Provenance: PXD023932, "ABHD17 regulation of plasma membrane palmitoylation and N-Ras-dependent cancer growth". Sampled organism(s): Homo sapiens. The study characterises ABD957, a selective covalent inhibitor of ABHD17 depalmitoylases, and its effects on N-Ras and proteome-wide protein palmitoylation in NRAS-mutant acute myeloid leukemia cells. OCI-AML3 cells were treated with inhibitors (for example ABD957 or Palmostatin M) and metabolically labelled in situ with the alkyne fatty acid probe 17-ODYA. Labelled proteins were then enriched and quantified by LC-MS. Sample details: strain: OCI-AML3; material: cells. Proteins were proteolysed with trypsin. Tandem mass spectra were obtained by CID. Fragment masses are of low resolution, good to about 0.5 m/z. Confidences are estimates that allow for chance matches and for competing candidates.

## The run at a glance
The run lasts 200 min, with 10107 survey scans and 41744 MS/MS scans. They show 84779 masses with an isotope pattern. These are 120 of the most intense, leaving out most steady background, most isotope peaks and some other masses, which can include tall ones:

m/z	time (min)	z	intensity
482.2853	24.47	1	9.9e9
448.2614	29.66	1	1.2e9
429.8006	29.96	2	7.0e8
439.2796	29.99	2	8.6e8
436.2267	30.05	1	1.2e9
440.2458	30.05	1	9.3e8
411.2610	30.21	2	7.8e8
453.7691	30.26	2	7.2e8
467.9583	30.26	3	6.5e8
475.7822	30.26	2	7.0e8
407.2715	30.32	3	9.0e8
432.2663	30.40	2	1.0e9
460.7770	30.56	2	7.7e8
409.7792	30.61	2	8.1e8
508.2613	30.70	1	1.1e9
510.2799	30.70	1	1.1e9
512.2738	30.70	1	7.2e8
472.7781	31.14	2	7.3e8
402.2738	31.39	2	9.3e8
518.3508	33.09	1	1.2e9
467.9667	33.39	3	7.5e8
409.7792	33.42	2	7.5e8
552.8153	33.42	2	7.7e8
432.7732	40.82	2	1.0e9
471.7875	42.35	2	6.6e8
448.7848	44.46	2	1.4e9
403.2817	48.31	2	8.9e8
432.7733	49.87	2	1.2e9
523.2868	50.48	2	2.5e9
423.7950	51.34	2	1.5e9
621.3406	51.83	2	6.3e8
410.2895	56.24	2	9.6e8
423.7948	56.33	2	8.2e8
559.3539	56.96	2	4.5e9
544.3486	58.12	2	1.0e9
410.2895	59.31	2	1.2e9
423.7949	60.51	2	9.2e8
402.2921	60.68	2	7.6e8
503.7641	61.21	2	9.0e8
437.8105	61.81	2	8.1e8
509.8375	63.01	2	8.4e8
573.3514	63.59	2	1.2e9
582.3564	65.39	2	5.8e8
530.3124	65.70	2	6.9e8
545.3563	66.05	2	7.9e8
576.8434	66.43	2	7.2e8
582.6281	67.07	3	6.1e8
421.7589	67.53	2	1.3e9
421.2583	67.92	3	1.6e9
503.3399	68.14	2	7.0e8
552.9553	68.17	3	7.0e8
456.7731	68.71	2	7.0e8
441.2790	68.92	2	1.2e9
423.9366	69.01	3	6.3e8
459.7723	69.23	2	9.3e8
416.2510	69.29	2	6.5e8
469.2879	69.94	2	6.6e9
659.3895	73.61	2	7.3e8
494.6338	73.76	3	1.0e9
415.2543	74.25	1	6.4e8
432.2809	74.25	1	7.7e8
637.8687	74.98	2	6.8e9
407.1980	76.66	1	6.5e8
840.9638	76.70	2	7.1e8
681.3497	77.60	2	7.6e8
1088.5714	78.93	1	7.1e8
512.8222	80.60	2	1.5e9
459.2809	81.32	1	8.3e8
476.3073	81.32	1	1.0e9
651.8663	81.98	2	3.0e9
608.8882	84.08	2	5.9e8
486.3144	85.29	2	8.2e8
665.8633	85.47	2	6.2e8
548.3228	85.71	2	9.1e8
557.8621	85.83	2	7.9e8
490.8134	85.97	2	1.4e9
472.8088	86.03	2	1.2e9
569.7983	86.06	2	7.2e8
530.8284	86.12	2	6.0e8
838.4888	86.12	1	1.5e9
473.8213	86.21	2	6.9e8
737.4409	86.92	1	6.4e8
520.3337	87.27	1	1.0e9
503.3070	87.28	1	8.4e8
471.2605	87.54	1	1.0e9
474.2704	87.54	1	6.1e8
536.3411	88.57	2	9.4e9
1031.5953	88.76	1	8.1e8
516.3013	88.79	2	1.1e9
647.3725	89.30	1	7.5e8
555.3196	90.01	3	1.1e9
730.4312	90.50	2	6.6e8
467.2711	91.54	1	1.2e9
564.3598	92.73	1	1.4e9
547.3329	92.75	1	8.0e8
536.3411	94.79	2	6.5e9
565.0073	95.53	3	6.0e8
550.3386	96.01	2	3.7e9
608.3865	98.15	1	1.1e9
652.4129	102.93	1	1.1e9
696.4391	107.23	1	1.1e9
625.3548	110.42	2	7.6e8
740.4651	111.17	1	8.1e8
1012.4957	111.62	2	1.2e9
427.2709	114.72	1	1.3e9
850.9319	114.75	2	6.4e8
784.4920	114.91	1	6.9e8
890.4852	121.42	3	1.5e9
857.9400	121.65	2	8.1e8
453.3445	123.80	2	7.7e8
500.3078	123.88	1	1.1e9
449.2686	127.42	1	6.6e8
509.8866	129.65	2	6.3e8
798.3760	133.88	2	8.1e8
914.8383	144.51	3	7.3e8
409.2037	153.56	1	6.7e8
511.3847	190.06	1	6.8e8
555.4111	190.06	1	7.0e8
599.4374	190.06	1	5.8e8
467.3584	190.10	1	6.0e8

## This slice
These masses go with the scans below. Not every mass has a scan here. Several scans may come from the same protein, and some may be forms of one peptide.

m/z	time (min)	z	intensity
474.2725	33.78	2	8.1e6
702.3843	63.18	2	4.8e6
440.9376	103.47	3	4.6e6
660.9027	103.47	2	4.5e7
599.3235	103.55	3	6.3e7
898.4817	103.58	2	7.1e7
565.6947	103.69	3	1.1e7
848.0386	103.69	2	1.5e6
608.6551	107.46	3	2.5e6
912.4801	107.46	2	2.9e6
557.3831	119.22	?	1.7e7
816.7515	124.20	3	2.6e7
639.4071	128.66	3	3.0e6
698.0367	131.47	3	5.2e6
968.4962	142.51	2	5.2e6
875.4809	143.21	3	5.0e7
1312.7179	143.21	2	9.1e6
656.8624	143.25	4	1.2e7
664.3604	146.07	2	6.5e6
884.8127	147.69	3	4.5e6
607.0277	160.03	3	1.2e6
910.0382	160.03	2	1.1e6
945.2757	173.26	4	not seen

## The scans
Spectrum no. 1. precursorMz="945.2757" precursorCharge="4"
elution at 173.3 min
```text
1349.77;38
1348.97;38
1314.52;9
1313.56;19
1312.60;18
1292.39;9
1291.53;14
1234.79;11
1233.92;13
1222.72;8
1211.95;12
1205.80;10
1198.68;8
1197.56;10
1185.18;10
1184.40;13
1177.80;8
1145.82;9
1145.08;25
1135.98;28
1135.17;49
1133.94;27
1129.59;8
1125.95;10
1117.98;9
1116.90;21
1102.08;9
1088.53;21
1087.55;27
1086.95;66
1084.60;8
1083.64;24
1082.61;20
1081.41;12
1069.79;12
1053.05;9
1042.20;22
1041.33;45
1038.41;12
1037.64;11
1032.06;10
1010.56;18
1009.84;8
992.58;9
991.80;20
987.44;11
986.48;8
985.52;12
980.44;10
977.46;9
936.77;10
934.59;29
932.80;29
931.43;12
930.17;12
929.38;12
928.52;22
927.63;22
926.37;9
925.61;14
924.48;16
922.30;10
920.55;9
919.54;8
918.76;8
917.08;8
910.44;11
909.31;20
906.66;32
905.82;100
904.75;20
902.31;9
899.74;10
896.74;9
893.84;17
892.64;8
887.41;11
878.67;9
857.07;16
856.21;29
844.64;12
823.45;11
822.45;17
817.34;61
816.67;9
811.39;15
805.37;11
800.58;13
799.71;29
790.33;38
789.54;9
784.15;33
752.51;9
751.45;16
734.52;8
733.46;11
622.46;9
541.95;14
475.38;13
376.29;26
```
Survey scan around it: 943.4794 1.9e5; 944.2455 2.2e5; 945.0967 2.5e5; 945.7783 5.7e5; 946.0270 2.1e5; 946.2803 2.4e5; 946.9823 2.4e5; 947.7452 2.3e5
Possible peptides:
#1 [TMT6plex]-NIILEEGK[TMT6plex]EILVGDVGQTVDDPYAT[Formyl]FVK[TMT6plex]: 90%
Source protein: Cofilin-1 (CFL1, P23528)
Marked peaks: 376.29: y1+ +K[TMT6plex]; 475.38: y2+ +V; 622.46: y3+ +F; 751.45: y4+ +T[Formyl]; 822.45: y5+ +A; 985.52: y6+ +Y; 1082.61: y7+ +P; 1197.56: y8+ +D; 1312.60: y9+ +D; 799.71: b10++; 856.21: b11++ +L; 905.82: b12++ +V; 991.80: b14++ +GD; 1041.33: b15++ +V; 1069.79: b16++ +G; 1133.94: b17++ +Q; 1184.40: b18++ +T; 1233.92: b19++ +V; 1291.53: b20++ +D; 1348.97: b21++ +D; 752.51: y4+ isotope; 823.45: y5+ isotope; 986.48: y6+ isotope; 1198.68: y8+ isotope; 1313.56: y9+ isotope

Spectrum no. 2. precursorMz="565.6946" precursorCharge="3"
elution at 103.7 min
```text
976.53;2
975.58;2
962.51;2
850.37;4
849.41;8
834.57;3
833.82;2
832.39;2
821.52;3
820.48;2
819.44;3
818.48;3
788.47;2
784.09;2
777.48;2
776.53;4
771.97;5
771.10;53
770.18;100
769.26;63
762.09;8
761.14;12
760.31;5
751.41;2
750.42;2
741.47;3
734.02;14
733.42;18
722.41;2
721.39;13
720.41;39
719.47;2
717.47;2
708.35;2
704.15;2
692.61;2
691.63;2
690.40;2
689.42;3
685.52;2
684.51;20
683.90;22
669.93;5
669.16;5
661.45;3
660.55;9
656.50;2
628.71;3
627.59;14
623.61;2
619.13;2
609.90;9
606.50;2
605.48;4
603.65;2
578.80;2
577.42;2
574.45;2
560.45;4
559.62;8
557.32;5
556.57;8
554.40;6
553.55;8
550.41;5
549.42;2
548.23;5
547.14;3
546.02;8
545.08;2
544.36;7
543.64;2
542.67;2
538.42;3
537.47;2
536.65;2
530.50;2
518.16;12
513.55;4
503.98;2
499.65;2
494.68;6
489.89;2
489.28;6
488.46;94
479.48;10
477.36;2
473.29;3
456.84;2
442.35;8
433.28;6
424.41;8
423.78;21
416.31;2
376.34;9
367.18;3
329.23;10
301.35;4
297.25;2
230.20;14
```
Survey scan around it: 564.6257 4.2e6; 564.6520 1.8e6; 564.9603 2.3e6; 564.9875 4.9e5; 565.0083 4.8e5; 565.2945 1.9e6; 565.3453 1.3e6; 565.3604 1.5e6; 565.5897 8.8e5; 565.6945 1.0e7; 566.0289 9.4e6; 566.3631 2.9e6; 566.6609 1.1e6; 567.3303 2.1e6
Possible peptides:
#1 [TMT6plex]-YLVDEIK[TMT6plex]K[TMT6plex]: 90%
Source protein: Acidic amino acid decarboxylase GADL1 (GADL1, Q6ZQY3)
Marked peaks: 376.34: y1+ +K[TMT6plex]; 733.42: y2+ +K[TMT6plex]; 423.78: y3++ +I; 488.46: y4++ +E; 546.02: y5++ +D; 605.48: b3+ +[TMT6plex]-YLV; 720.41: b4+ +D; 849.41: b5+ +E; 660.55: b7++ +IK[TMT6plex]; 479.48: y4-H2O++; 606.50: b3+ isotope; 721.39: b4+ isotope; 850.37: b5+ isotope

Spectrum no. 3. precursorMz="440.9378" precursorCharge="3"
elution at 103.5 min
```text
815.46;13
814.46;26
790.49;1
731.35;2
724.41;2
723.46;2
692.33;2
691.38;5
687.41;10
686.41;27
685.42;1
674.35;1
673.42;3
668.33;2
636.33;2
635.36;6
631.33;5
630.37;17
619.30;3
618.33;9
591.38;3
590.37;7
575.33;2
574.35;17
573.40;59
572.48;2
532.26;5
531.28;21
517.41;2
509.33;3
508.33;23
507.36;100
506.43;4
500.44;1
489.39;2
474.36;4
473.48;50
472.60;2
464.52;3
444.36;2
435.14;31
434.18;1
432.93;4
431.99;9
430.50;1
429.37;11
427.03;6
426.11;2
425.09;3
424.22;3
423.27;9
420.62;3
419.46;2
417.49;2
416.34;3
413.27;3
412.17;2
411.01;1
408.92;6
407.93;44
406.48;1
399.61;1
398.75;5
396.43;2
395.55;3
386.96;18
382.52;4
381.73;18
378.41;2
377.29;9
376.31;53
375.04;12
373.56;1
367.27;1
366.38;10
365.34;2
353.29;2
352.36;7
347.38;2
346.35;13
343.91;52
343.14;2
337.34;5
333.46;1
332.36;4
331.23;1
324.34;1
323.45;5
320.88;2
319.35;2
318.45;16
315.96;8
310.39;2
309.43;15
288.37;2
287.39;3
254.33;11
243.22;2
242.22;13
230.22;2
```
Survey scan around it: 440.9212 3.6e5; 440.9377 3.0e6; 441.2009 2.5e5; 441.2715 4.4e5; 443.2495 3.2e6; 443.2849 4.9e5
Possible peptides:
#1 [TMT6plex]-TIELQMK[TMT6plex]: 85%
#2 [TMT6plex]-TLEIQMK[TMT6plex]: 10%
Source protein: NADPH oxidase 2 (CYBB, P04839) (or a close relative)
Marked peaks (first sequence): 376.31: y1+ +K[TMT6plex]; 507.36: y2+ +M; 254.33: y2++; 635.36: y3+ +Q; 318.45: y3++; 375.04: y4++ +L; 444.36: b2+ +[TMT6plex]-TI; 573.40: b3+ +E; 686.41: b4+ +L; 343.91: b4++; 814.46: b5+ +Q; 407.93: b5++; 473.48: b6++ +M; 618.33: y3-NH3+; 416.34: a2+; 435.14: precursor-H2O+++; 377.29: y1+ isotope; 508.33: y2+ isotope; 574.35: b3+ isotope; 619.30: y3-NH3+ isotope; 636.33: y3+ isotope; 687.41: b4+ isotope; 815.46: b5+ isotope

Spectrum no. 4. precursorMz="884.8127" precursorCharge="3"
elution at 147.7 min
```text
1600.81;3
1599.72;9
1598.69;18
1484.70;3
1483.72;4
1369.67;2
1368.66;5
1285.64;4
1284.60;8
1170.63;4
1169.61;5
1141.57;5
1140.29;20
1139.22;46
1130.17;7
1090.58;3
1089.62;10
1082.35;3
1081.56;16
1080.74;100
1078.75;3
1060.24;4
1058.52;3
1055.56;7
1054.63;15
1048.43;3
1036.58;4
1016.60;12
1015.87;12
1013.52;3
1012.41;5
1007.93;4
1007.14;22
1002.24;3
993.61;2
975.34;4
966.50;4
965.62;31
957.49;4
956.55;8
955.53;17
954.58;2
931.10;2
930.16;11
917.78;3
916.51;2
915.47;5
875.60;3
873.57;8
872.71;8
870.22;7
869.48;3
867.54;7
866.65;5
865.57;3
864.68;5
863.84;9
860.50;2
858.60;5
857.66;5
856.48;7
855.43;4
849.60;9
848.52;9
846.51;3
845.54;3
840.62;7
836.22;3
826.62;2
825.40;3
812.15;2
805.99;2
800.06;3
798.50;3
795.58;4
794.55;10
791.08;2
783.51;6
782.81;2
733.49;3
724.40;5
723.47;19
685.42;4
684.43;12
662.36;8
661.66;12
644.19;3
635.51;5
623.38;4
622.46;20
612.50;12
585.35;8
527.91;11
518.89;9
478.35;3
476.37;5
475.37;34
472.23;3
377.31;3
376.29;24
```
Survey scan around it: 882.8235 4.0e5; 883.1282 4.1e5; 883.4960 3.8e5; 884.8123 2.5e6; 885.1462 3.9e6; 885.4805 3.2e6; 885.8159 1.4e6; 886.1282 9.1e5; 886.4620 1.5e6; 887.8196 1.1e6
Relative to scan 1, this peptide measures about 1125.66 Da lighter. Recurring here: that scan's y1+, y2+ and y3+.
Possible peptides:
#1 [TMT6plex]-EILVGDVGQT[Formyl]VDDPYATFVK[TMT6plex]: 85%
Source protein: Cofilin-1 (CFL1, P23528)
Marked peaks: 376.29: y1+ +K[TMT6plex]; 475.37: y2+ +V; 622.46: y3+ +F; 723.47: y4+ +T; 794.55: y5+ +A; 1054.63: y7+ +PY; 527.91: y7++; 1169.61: y8+ +D; 1284.60: y9+ +D; 472.23: b2+ +[TMT6plex]-EI; 585.35: b3+ +L; 684.43: b4+ +V; 856.48: b6+ +GD; 955.53: b7+ +V; 1483.72: b12+; 1598.69: b13+ +D; 800.06: b13++; 848.52: b14++ +P; 930.16: b15++ +Y; 965.62: b16++ +A; 1015.87: b17++ +T; 1089.62: b18++ +F; 1139.22: b19++ +V; 1036.58: y7-H2O+; 1007.14: b17-H2O++; 1080.74: b18-H2O++; 377.31: y1+ isotope; 476.37: y2+ isotope; 623.38: y3+ isotope; 685.42: b4+ isotope; 724.40: y4+ isotope; 795.58: y5+ isotope; 857.66: b6+ isotope; 1055.56: y7+ isotope; 1170.63: y8+ isotope; 1285.64: y9+ isotope; 1484.70: b12+ isotope; 1599.72: b13+ isotope

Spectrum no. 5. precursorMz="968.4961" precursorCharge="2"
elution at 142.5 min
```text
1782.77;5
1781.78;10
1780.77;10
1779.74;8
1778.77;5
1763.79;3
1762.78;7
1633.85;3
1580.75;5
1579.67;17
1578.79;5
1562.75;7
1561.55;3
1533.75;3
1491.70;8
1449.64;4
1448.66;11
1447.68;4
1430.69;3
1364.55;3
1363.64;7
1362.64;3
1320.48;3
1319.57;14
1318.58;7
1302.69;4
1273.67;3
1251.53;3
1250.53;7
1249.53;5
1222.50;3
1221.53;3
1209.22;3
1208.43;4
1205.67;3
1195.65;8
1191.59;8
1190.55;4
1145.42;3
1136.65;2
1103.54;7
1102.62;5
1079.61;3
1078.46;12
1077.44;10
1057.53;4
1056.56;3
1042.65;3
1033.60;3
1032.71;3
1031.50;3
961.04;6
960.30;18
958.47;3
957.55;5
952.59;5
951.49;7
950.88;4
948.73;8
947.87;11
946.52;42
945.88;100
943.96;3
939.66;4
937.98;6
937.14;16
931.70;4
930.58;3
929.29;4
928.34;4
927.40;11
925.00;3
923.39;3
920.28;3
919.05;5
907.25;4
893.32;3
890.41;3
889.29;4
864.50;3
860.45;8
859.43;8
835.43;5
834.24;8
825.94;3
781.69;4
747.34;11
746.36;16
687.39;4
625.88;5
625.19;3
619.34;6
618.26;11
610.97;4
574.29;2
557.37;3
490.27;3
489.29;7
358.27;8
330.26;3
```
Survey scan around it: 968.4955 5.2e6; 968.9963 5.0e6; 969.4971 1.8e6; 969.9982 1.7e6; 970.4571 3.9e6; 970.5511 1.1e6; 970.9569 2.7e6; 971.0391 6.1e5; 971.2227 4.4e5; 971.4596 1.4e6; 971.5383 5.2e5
Possible peptides:
#1 [TMT6plex]-QMEQIS[Formyl]QFLQAAER: 50%
Source protein: Transgelin-2 (TAGLN2, P37802), if the peptide is right
Marked peaks: 574.29: y5+; 687.39: y6+ +L; 1077.44: y9+ +S[Formyl]QF; 1190.55: y10+ +I; 1318.58: y11+ +Q; 1447.68: y12+ +E; 1578.79: y13+ +M; 358.27: b1+ +[TMT6plex]-Q; 489.29: b2+ +M; 618.26: b3+ +E; 746.36: b4+ +Q; 859.43: b5+ +I; 1102.62: b7+ +S[Formyl]Q; 1249.53: b8+ +F; 1362.64: b9+ +L; 1430.69: y12-NH3+; 957.55: b6-NH3+; 330.26: a1+; 946.52: a6+; 1221.53: a8+; 1533.75: a11+; 960.30: precursor-NH3++; 490.27: b2+ isotope; 619.34: b3+ isotope; 958.47: b6-NH3+ isotope

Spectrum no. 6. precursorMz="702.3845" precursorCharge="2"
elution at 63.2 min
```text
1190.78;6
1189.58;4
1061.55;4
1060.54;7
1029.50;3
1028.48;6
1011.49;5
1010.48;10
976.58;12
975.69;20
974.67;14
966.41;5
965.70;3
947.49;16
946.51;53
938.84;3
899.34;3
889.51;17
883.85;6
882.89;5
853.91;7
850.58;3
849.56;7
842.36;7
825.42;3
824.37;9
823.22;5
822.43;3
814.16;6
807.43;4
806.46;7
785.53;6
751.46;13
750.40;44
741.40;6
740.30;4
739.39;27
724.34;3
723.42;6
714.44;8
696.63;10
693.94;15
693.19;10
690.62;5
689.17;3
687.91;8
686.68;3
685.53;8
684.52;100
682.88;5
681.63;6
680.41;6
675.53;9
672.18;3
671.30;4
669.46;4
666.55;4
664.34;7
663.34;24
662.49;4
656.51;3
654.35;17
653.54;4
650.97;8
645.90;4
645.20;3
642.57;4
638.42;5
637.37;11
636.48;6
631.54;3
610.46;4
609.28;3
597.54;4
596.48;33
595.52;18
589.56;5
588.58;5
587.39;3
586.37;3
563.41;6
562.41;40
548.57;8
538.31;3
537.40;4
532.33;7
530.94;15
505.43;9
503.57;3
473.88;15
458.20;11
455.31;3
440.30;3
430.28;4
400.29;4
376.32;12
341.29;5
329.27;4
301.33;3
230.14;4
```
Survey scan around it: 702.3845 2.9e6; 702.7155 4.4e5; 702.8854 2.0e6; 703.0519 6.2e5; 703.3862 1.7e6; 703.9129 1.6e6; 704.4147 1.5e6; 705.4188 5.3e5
Possible peptides:
#1 ITENPVSTGEK[TMT6plex]: 99%
Source protein: ICOS ligand (ICOSLG, O75144)
Marked peaks: 376.32: y1+ +K[TMT6plex]; 505.43: y2+ +E; 562.41: y3+ +G; 663.34: y4+ +T; 750.40: y5+ +S; 849.56: y6+ +V; 946.51: y7+ +P; 473.88: y7++; 1060.54: y8+ +N; 530.94: y8++; 1189.58: y9+ +E; 595.52: y9++; 458.20: b4+; 654.35: b6+ +PV; 741.40: b7+ +S; 842.36: b8+ +T; 899.34: b9+ +G; 1028.48: b10+ +E; 723.42: b7-H2O+; 824.37: b8-H2O+; 1010.48: b10-H2O+; 430.28: a4+; 693.19: precursor-H2O++; 563.41: y3+ isotope; 664.34: y4+ isotope; 751.46: y5+ isotope; 850.58: y6+ isotope; 947.49: y7+ isotope; 1029.50: b10+ isotope; 1061.55: y8+ isotope

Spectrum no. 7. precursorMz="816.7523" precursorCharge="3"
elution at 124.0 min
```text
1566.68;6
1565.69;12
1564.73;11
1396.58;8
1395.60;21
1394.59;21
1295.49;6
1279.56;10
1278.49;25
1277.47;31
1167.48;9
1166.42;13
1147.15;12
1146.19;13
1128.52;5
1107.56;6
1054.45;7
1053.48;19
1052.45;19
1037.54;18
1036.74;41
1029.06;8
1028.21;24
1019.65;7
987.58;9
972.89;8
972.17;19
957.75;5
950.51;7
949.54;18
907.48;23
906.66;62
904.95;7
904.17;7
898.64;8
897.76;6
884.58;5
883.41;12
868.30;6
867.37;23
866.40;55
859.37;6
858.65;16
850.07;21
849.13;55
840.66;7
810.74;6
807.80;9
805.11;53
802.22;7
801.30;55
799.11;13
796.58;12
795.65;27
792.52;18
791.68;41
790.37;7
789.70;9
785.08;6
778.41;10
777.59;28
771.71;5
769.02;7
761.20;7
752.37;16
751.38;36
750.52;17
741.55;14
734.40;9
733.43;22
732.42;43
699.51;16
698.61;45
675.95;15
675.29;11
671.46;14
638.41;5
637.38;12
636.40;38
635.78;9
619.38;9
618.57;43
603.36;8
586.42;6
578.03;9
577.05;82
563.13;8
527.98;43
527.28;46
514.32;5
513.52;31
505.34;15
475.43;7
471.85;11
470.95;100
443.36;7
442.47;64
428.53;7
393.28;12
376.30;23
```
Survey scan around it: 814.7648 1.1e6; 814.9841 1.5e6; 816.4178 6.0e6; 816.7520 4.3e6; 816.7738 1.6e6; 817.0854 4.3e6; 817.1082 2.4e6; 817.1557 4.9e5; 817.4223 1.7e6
Possible peptides:
#1 [TMT6plex]-YATAPTDIESGTVYDC[Carbamidomethyl]VK[TMT6plex]: 99%
Source protein: Sodium/hydrogen exchanger 9 (SLC9A9, Q8IVB4)
Marked peaks: 376.30: y1+ +K[TMT6plex]; 475.43: y2+ +V; 807.80: y12++; 858.65: y13++ +T; 393.28: b1+ +[TMT6plex]-Y; 636.40: b4+ +ATA; 949.54: b7+ +PTD; 987.58: b16++; 1036.74: b17++ +V; 741.55: y11-H2O++; 1019.65: y17-H2O++; 750.52: y4+ or y11++; 637.38: b4+ isotope; 950.51: b7+ isotope

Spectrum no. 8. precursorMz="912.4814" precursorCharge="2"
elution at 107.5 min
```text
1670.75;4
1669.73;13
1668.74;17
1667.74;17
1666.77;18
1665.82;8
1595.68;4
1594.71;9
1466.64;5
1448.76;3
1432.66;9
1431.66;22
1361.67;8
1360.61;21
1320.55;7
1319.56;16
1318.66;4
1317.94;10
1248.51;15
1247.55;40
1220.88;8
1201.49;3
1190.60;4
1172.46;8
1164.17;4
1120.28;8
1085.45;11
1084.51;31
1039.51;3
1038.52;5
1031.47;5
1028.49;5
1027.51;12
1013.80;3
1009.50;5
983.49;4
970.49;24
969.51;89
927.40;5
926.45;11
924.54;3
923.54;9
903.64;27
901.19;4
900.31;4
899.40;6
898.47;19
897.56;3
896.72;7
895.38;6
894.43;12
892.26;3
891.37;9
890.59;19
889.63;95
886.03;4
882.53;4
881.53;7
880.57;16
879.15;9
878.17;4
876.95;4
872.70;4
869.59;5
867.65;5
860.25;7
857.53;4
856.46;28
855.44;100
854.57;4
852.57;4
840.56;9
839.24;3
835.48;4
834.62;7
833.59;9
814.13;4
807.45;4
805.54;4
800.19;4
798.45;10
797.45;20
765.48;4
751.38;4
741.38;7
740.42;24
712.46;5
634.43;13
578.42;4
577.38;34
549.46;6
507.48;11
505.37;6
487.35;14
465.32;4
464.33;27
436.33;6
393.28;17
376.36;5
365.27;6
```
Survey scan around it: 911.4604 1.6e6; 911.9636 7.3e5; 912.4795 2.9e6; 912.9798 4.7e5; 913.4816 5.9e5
Possible peptides:
#1 [TMT6plex]-YALYDATYET[Formyl]K[TMT6plex]: 90%
Source protein: Cofilin-1 (CFL1, P23528) (or a close relative)
Marked peaks: 376.36: y1+ +K[TMT6plex]; 505.37: y2+ +T[Formyl]; 634.43: y3+ +E; 797.45: y4+ +Y; 898.47: y5+ +T; 969.51: y6+ +A; 1084.51: y7+ +D; 1247.55: y8+ +Y; 1360.61: y9+ +L; 1431.66: y10+ +A; 393.28: b1+ +[TMT6plex]-Y; 464.33: b2+ +A; 577.38: b3+ +L; 740.42: b4+ +Y; 855.44: b5+ +D; 926.45: b6+ +A; 1027.51: b7+ +T; 1190.60: b8+ +Y; 1319.56: b9+ +E; 1448.76: b10+ +T[Formyl]; 487.35: y2-H2O+; 1009.50: b7-H2O+; 365.27: a1+; 436.33: a2+; 549.46: a3+; 712.46: a4+; 903.64: precursor-H2O++; 465.32: b2+ isotope; 578.42: b3+ isotope; 741.38: b4+ isotope; 798.45: y4+ isotope; 856.46: b5+ isotope; 899.40: y5+ isotope; 927.40: b6+ isotope; 970.49: y6+ isotope; 1028.49: b7+ isotope; 1085.45: y7+ isotope; 1248.51: y8+ isotope; 1320.55: b9+ isotope; 1361.67: y9+ isotope; 1432.66: y10+ isotope

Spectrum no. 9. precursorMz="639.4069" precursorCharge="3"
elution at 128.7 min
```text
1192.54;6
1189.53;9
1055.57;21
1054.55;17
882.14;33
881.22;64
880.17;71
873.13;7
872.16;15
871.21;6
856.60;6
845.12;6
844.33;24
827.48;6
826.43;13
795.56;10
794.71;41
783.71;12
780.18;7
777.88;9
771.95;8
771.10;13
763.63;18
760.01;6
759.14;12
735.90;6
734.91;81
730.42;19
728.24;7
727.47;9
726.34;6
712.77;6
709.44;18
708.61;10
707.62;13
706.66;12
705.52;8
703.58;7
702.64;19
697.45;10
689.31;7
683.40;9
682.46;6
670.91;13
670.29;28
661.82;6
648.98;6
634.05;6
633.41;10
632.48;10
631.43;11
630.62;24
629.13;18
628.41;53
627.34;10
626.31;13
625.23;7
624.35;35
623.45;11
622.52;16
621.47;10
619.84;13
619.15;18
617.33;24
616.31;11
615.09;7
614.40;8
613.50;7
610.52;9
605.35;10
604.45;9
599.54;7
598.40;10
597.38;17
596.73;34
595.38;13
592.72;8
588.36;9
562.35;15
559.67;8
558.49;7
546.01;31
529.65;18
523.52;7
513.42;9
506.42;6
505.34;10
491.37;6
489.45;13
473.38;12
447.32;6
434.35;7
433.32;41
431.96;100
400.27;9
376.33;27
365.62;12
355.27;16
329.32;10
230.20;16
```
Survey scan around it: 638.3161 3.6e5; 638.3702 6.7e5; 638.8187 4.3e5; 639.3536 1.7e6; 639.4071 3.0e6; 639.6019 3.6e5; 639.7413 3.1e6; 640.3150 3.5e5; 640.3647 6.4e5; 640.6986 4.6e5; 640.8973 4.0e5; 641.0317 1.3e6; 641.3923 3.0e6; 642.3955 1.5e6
Possible peptides:
#1 [TMT6plex]-VAILAELDK[TMT6plex]EK[TMT6plex]: 99%
Source protein: SOSS complex subunit C (INIP, Q9NRY2)
Marked peaks: 376.33: y1+ +K[TMT6plex]; 505.34: y2+ +E; 431.96: y3++ +K[TMT6plex]; 489.45: y4++ +D; 546.01: y5++ +L; 610.52: y6++ +E; 702.64: y8++ +LA; 759.14: y9++ +I; 794.71: y10++ +A; 329.32: b1+ +[TMT6plex]-V; 400.27: b2+ +A; 513.42: b3+ +I; 626.31: b4+ +L; 697.45: b5+ +A; 826.43: b6+ +E; 1054.55: b8+ +LD; 706.66: b9++ +K[TMT6plex]; 771.10: b10++ +E; 827.48: b6+ isotope

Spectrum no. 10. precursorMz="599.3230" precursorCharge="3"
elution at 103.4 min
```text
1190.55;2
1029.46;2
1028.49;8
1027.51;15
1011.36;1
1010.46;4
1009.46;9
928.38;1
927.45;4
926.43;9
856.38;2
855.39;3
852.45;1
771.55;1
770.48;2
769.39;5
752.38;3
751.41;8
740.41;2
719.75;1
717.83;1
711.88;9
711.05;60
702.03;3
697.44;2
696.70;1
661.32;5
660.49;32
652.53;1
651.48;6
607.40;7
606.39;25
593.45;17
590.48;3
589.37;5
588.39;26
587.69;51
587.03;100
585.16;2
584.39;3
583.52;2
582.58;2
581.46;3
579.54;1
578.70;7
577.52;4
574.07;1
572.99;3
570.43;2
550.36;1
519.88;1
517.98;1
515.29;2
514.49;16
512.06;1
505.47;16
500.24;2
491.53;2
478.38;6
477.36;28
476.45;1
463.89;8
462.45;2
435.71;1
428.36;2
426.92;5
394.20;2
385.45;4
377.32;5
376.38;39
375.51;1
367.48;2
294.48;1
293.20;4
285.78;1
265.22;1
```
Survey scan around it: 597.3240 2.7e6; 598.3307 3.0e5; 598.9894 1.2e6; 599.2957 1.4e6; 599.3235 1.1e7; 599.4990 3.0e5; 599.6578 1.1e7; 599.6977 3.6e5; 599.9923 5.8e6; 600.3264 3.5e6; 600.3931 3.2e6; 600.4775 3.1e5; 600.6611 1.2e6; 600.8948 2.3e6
Against scan 8, the neutral mass is about 28.00 Da lighter. Shared peaks include scan 8's b4+, b5+, b6+, b7+, b8+ and y1+. Shifted by that mass: scan 8's y2+ to 477.36, y3+ to 606.39, y4+ to 769.39.
Possible peptides:
#1 [TMT6plex]-YALYDATYETK[TMT6plex]: 99%
Source protein: Cofilin-1 (CFL1, P23528) (or a close relative)
Marked peaks: 376.38: y1+ +K[TMT6plex]; 477.36: y2+ +T; 606.39: y3+ +E; 769.39: y4+ +Y; 740.41: b4+; 855.39: b5+ +D; 926.43: b6+ +A; 463.89: b6++; 1027.51: b7+ +T; 514.49: b7++; 1190.55: b8+ +Y; 660.49: b9++ +E; 711.05: b10++ +T; 588.39: y3-H2O+; 751.41: y4-H2O+; 1009.46: b7-H2O+; 505.47: b7-H2O++; 587.03: b8-H2O++; 651.48: b9-H2O++; 593.45: precursor-H2O+++; 377.32: y1+ isotope; 478.38: y2+ isotope; 607.40: y3+ isotope; 770.48: y4+ isotope; 856.38: b5+ isotope; 927.45: b6+ isotope; 1010.46: b7-H2O+ isotope; 1028.49: b7+ isotope

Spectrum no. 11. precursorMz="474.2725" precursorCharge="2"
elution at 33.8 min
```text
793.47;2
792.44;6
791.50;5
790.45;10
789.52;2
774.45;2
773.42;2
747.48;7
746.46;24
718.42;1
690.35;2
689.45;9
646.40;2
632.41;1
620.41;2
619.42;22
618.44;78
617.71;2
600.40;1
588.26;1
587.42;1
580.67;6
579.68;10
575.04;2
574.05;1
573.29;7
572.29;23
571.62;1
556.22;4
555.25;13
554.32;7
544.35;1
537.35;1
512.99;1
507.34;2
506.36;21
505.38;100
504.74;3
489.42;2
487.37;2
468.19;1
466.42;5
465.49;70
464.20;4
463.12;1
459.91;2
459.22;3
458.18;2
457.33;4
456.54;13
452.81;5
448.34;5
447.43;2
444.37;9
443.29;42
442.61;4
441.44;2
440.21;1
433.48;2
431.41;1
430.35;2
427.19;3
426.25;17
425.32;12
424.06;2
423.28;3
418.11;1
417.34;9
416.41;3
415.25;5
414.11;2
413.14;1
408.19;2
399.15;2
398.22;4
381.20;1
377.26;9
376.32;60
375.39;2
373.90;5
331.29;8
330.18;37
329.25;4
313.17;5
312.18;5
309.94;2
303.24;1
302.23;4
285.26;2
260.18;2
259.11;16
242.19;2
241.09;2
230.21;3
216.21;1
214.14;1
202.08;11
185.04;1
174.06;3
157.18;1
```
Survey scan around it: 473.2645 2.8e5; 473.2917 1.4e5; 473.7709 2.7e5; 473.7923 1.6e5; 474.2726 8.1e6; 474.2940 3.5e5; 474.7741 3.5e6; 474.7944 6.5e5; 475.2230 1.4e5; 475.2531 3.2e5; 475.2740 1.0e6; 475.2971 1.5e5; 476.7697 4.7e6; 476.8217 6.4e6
Possible peptides:
#1 NSGALEK[TMT6plex]: 99%
Source protein: Heme oxygenase 2 (HMOX2, P30519)
Marked peaks: 376.32: y1+ +K[TMT6plex]; 505.38: y2+ +E; 618.44: y3+ +L; 689.45: y4+ +A; 746.46: y5+ +G; 417.34: y6++ +S; 202.08: b2+ +NS; 259.11: b3+ +G; 330.18: b4+ +A; 443.29: b5+ +L; 572.29: b6+ +E; 487.37: y2-H2O+; 242.19: b3-NH3+; 312.18: b4-H2O+; 313.17: b4-NH3+; 425.32: b5-H2O+; 426.25: b5-NH3+; 554.32: b6-H2O+; 555.25: b6-NH3+; 174.06: a2+; 415.25: a5+; 465.49: precursor-H2O++; 377.26: y1+ isotope; 427.19: b5-NH3+ isotope; 444.37: b5+ isotope; 506.36: y2+ isotope; 556.22: b6-NH3+ isotope; 573.29: b6+ isotope; 619.42: y3+ isotope; 690.35: y4+ isotope; 747.48: y5+ isotope

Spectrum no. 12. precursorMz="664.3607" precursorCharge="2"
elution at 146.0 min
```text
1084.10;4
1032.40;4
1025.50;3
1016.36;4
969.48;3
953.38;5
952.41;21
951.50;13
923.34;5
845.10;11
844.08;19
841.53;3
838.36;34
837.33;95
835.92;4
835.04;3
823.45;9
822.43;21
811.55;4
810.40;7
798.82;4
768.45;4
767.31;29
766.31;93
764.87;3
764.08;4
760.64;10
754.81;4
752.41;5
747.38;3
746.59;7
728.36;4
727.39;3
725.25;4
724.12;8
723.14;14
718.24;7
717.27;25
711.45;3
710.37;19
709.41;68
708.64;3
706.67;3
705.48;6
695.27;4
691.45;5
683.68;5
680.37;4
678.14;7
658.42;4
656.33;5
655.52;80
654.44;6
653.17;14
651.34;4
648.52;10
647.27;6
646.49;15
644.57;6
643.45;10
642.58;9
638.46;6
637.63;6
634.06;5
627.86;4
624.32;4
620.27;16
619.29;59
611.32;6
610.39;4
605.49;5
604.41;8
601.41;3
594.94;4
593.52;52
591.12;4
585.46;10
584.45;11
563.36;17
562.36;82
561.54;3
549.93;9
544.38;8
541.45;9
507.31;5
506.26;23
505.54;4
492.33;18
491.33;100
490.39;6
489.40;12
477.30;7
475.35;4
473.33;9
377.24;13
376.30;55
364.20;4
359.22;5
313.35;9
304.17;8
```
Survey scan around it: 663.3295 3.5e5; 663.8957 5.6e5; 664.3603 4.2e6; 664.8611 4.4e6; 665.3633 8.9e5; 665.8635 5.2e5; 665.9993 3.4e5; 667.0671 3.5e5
Possible peptides:
#1 [TMT6plex]-ENHNNNK[TMT6plex]: 90%
Source protein: G patch domain-containing protein 2 (GPATCH2, Q9NW75)
Marked peaks: 376.30: y1+ +K[TMT6plex]; 604.41: y3+ +NN; 969.48: y6+ +NHN; 473.33: b2+ +[TMT6plex]-EN; 610.39: b3+ +H; 952.41: b6+ +NNN; 655.52: precursor-H2O++; 377.24: y1+ isotope; 953.38: b6+ isotope

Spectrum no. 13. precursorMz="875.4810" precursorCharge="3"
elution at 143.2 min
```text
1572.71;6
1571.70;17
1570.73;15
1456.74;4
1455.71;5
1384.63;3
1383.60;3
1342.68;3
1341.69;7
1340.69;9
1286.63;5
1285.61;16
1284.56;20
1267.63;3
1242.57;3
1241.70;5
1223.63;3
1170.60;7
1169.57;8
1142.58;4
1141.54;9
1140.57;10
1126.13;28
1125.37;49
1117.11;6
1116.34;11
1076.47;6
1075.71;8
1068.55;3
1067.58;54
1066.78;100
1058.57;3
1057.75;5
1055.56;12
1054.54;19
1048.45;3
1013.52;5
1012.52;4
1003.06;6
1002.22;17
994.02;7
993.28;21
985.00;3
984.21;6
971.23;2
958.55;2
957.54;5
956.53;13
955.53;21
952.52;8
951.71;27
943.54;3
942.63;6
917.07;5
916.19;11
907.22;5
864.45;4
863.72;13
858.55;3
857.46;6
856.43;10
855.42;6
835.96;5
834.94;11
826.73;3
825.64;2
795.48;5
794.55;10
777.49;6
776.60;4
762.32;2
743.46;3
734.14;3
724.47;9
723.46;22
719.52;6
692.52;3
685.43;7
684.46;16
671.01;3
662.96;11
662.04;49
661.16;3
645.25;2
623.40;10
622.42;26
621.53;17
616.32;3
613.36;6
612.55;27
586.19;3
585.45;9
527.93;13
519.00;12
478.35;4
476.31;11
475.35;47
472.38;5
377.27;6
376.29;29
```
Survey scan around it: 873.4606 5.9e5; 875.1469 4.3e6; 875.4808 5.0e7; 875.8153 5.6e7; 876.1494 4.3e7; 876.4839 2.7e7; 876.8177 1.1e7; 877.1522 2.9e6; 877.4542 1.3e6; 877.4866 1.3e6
Compared with scan 4, this peptide measures about 28.00 Da lighter. Recurring here: that scan's y2+, y3+, y4+, y5+, y7+, y7++, y8+ and y9+. Moved by the same mass, divided by the ion's charge: scan 4's b12+ to 1455.71, b13+ to 1570.73, b15++ to 916.19, b16++ to 951.71, b17++ to 1002.22.
Possible peptides:
#1 [TMT6plex]-EILVGDVGQTVDDPYATFVK[TMT6plex]: 99%
Source protein: Cofilin-1 (CFL1, P23528)
Marked peaks: 376.29: y1+ +K[TMT6plex]; 475.35: y2+ +V; 622.42: y3+ +F; 723.46: y4+ +T; 794.55: y5+ +A; 1054.54: y7+ +PY; 527.93: y7++; 1169.57: y8+ +D; 1284.56: y9+ +D; 692.52: y10++ +V; 971.23: y16++; 472.38: b2+ +[TMT6plex]-EI; 684.46: b4+ +LV; 856.43: b6+ +GD; 955.53: b7+ +V; 1012.52: b8+ +G; 1140.57: b9+ +Q; 1241.70: b10+ +T; 621.53: b10++; 1340.69: b11+ +V; 671.01: b11++; 1455.71: b12+ +D; 1570.73: b13+ +D; 916.19: b15++ +PY; 951.71: b16++ +A; 1002.22: b17++ +T; 1075.71: b18++ +F; 1125.37: b19++ +V; 1267.63: y9-NH3+; 612.55: b10-H2O++; 662.04: b11-H2O++; 993.28: b17-H2O++; 1066.78: b18-H2O++; 1116.34: b19-H2O++; 585.45: b3+ or y8++; 377.27: y1+ isotope; 476.31: y2+ isotope; 623.40: y3+ isotope; 685.43: b4+ isotope; 724.47: y4+ isotope; 795.48: y5+ isotope; 857.46: b6+ isotope; 956.53: b7+ isotope; 1055.56: y7+ isotope; 1141.54: b9+ isotope; 1170.60: y8+ isotope; 1242.57: b10+ isotope; 1285.61: y9+ isotope; 1341.69: b11+ isotope; 1456.74: b12+ isotope; 1571.70: b13+ isotope

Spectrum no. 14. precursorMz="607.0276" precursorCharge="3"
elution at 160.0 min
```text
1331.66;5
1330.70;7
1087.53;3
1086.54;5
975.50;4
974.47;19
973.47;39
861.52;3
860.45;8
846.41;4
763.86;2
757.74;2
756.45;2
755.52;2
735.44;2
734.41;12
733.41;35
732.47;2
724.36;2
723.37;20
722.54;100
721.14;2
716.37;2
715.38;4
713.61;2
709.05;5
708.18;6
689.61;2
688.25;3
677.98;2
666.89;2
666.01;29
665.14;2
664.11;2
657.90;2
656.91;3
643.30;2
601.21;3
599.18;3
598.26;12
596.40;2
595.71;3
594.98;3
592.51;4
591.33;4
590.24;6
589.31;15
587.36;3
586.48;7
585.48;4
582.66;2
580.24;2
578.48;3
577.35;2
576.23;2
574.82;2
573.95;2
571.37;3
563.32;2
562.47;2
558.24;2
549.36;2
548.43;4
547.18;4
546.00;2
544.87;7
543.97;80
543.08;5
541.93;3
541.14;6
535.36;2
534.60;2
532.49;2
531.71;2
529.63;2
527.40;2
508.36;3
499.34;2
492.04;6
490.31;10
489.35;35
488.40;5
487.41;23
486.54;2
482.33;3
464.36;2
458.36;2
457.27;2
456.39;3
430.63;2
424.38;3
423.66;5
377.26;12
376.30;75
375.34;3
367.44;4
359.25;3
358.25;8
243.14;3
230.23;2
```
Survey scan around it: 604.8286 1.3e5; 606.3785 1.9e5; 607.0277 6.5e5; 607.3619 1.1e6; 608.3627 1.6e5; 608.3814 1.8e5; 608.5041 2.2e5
Possible peptides:
#1 [TMT6plex]-ILTMDGLIEDIK[TMT6plex]: 99%
Source protein: Small ribosomal subunit protein bS21m (MRPS21, P82921)
Marked peaks: 376.30: y1+ +K[TMT6plex]; 489.35: y2+ +I; 733.41: y4+ +ED; 846.41: y5+ +I; 456.39: b2+ +[TMT6plex]-IL; 860.45: b6+; 973.47: b7+ +L; 487.41: b7++; 1086.54: b8+ +I; 543.97: b8++; 1330.70: b10+ +ED; 666.01: b10++; 722.54: b11++ +I; 715.38: y4-H2O+; 377.26: y1+ isotope; 490.31: y2+ isotope; 716.37: y4-H2O+ isotope; 734.41: y4+ isotope; 861.52: b6+ isotope; 974.47: b7+ isotope; 1087.53: b8+ isotope; 1331.66: b10+ isotope

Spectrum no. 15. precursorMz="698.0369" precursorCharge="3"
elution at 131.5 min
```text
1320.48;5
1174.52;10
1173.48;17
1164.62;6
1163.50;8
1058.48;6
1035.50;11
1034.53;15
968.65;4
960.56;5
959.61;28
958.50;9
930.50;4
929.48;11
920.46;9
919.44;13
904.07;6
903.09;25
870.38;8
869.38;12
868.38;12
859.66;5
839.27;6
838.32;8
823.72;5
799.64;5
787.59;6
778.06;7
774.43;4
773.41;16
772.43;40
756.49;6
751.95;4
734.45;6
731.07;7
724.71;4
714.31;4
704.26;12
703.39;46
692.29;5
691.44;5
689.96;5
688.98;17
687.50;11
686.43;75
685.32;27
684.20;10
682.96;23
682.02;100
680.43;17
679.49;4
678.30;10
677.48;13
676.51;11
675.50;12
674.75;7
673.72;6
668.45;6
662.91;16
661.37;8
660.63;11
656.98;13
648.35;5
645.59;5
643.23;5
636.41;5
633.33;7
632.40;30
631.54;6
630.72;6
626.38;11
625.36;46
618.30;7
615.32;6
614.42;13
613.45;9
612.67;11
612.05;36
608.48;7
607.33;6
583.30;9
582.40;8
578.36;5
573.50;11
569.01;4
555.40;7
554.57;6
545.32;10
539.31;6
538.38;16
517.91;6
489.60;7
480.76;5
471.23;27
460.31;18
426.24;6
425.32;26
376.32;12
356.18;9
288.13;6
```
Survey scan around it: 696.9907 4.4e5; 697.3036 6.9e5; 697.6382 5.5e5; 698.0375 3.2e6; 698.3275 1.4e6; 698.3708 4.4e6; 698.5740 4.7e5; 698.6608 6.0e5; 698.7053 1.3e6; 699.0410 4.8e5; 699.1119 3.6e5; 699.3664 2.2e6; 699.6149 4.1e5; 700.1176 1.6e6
Possible peptides:
#1 [TMT6plex]-TLTSAPEEDFFSIHIR: 99%
Source protein: NADPH oxidase 2 (CYBB, P04839) (or a close relative)
Marked peaks: 288.13: y2+ +IR; 425.32: y3+ +H; 538.38: y4+ +I; 625.36: y5+ +S; 772.43: y6+ +F; 919.44: y7+ +F; 460.31: y7++; 1034.53: y8+ +D; 517.91: y8++; 1163.50: y9+ +E; 582.40: y9++; 731.07: y12++ +APE; 545.32: b3+ +[TMT6plex]-TLT; 632.40: b4+ +S; 703.39: b5+ +A; 929.48: b7+ +PE; 1058.48: b8+ +E; 1173.48: b9+ +D; 734.45: b11++ +FF; 778.06: b12++ +S; 903.09: b14++ +IH; 959.61: b15++ +I; 607.33: y5-H2O+; 686.43: y11-H2O++; 614.42: b4-H2O+; 685.32: b5-H2O+; 539.31: y4+ isotope; 615.32: b4-H2O+ isotope; 626.38: y5+ isotope; 633.33: b4+ isotope; 704.26: b5+ isotope; 773.41: y6+ isotope; 920.46: y7+ isotope; 930.50: b7+ isotope; 1035.50: y8+ isotope; 1164.62: y9+ isotope; 1174.52: b9+ isotope

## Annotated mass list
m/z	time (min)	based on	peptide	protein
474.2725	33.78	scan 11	NSGALEK[TMT6plex]	HMOX2
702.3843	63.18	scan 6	ITENPVSTGEK[TMT6plex]	ICOSLG
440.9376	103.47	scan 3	[TMT6plex]-TIELQMK[TMT6plex]	CYBB (or a close relative)
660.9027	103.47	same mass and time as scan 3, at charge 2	[TMT6plex]-TIELQMK[TMT6plex]	CYBB (or a close relative)
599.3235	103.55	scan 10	[TMT6plex]-YALYDATYETK[TMT6plex]	CFL1 (or a close relative)
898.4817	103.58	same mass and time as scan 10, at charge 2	[TMT6plex]-YALYDATYETK[TMT6plex]	CFL1 (or a close relative)
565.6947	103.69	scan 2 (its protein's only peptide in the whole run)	[TMT6plex]-YLVDEIK[TMT6plex]K[TMT6plex]	GADL1 (rests on one peptide)
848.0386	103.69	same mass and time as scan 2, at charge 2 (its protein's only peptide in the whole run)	[TMT6plex]-YLVDEIK[TMT6plex]K[TMT6plex]	GADL1 (rests on one peptide)
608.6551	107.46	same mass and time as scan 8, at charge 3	[TMT6plex]-YALYDATYET[Formyl]K[TMT6plex]	CFL1 (or a close relative)
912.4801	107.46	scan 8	[TMT6plex]-YALYDATYET[Formyl]K[TMT6plex]	CFL1 (or a close relative)
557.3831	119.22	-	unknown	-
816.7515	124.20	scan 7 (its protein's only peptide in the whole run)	[TMT6plex]-YATAPTDIESGTVYDC[Carbamidomethyl]VK[TMT6plex]	SLC9A9 (rests on one peptide)
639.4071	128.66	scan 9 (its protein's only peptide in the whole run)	[TMT6plex]-VAILAELDK[TMT6plex]EK[TMT6plex]	INIP (rests on one peptide)
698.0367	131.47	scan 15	[TMT6plex]-TLTSAPEEDFFSIHIR	CYBB (or a close relative)
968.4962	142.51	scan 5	[TMT6plex]-QMEQIS[Formyl]QFLQAAER (uncertain)	TAGLN2, if the peptide is right
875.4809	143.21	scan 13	[TMT6plex]-EILVGDVGQTVDDPYATFVK[TMT6plex]	CFL1
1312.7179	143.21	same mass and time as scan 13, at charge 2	[TMT6plex]-EILVGDVGQTVDDPYATFVK[TMT6plex]	CFL1
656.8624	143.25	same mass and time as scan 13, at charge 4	[TMT6plex]-EILVGDVGQTVDDPYATFVK[TMT6plex]	CFL1
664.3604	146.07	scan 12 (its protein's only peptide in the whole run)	[TMT6plex]-ENHNNNK[TMT6plex]	GPATCH2 (rests on one peptide)
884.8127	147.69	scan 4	[TMT6plex]-EILVGDVGQT[Formyl]VDDPYATFVK[TMT6plex]	CFL1
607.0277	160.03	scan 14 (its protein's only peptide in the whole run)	[TMT6plex]-ILTMDGLIEDIK[TMT6plex]	MRPS21 (rests on one peptide)
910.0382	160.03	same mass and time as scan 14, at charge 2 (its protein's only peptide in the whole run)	[TMT6plex]-ILTMDGLIEDIK[TMT6plex]	MRPS21 (rests on one peptide)
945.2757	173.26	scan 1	[TMT6plex]-NIILEEGK[TMT6plex]EILVGDVGQTVDDPYAT[Formyl]FVK[TMT6plex]	CFL1

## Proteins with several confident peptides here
- Scans 1, 4, 8, 10 and 13: 3 peptides of Cofilin-1 (CFL1, P23528). These scans cover residues 46-73 and 82-92 of its 166 residues. 1 of the peptides could also come from a close relative.
- Scans 3 and 15: 2 peptides of NADPH oxidase 2 (CYBB, P04839). These scans cover residues 307-313 and 341-356 of its 570 residues. Each could also come from a close relative.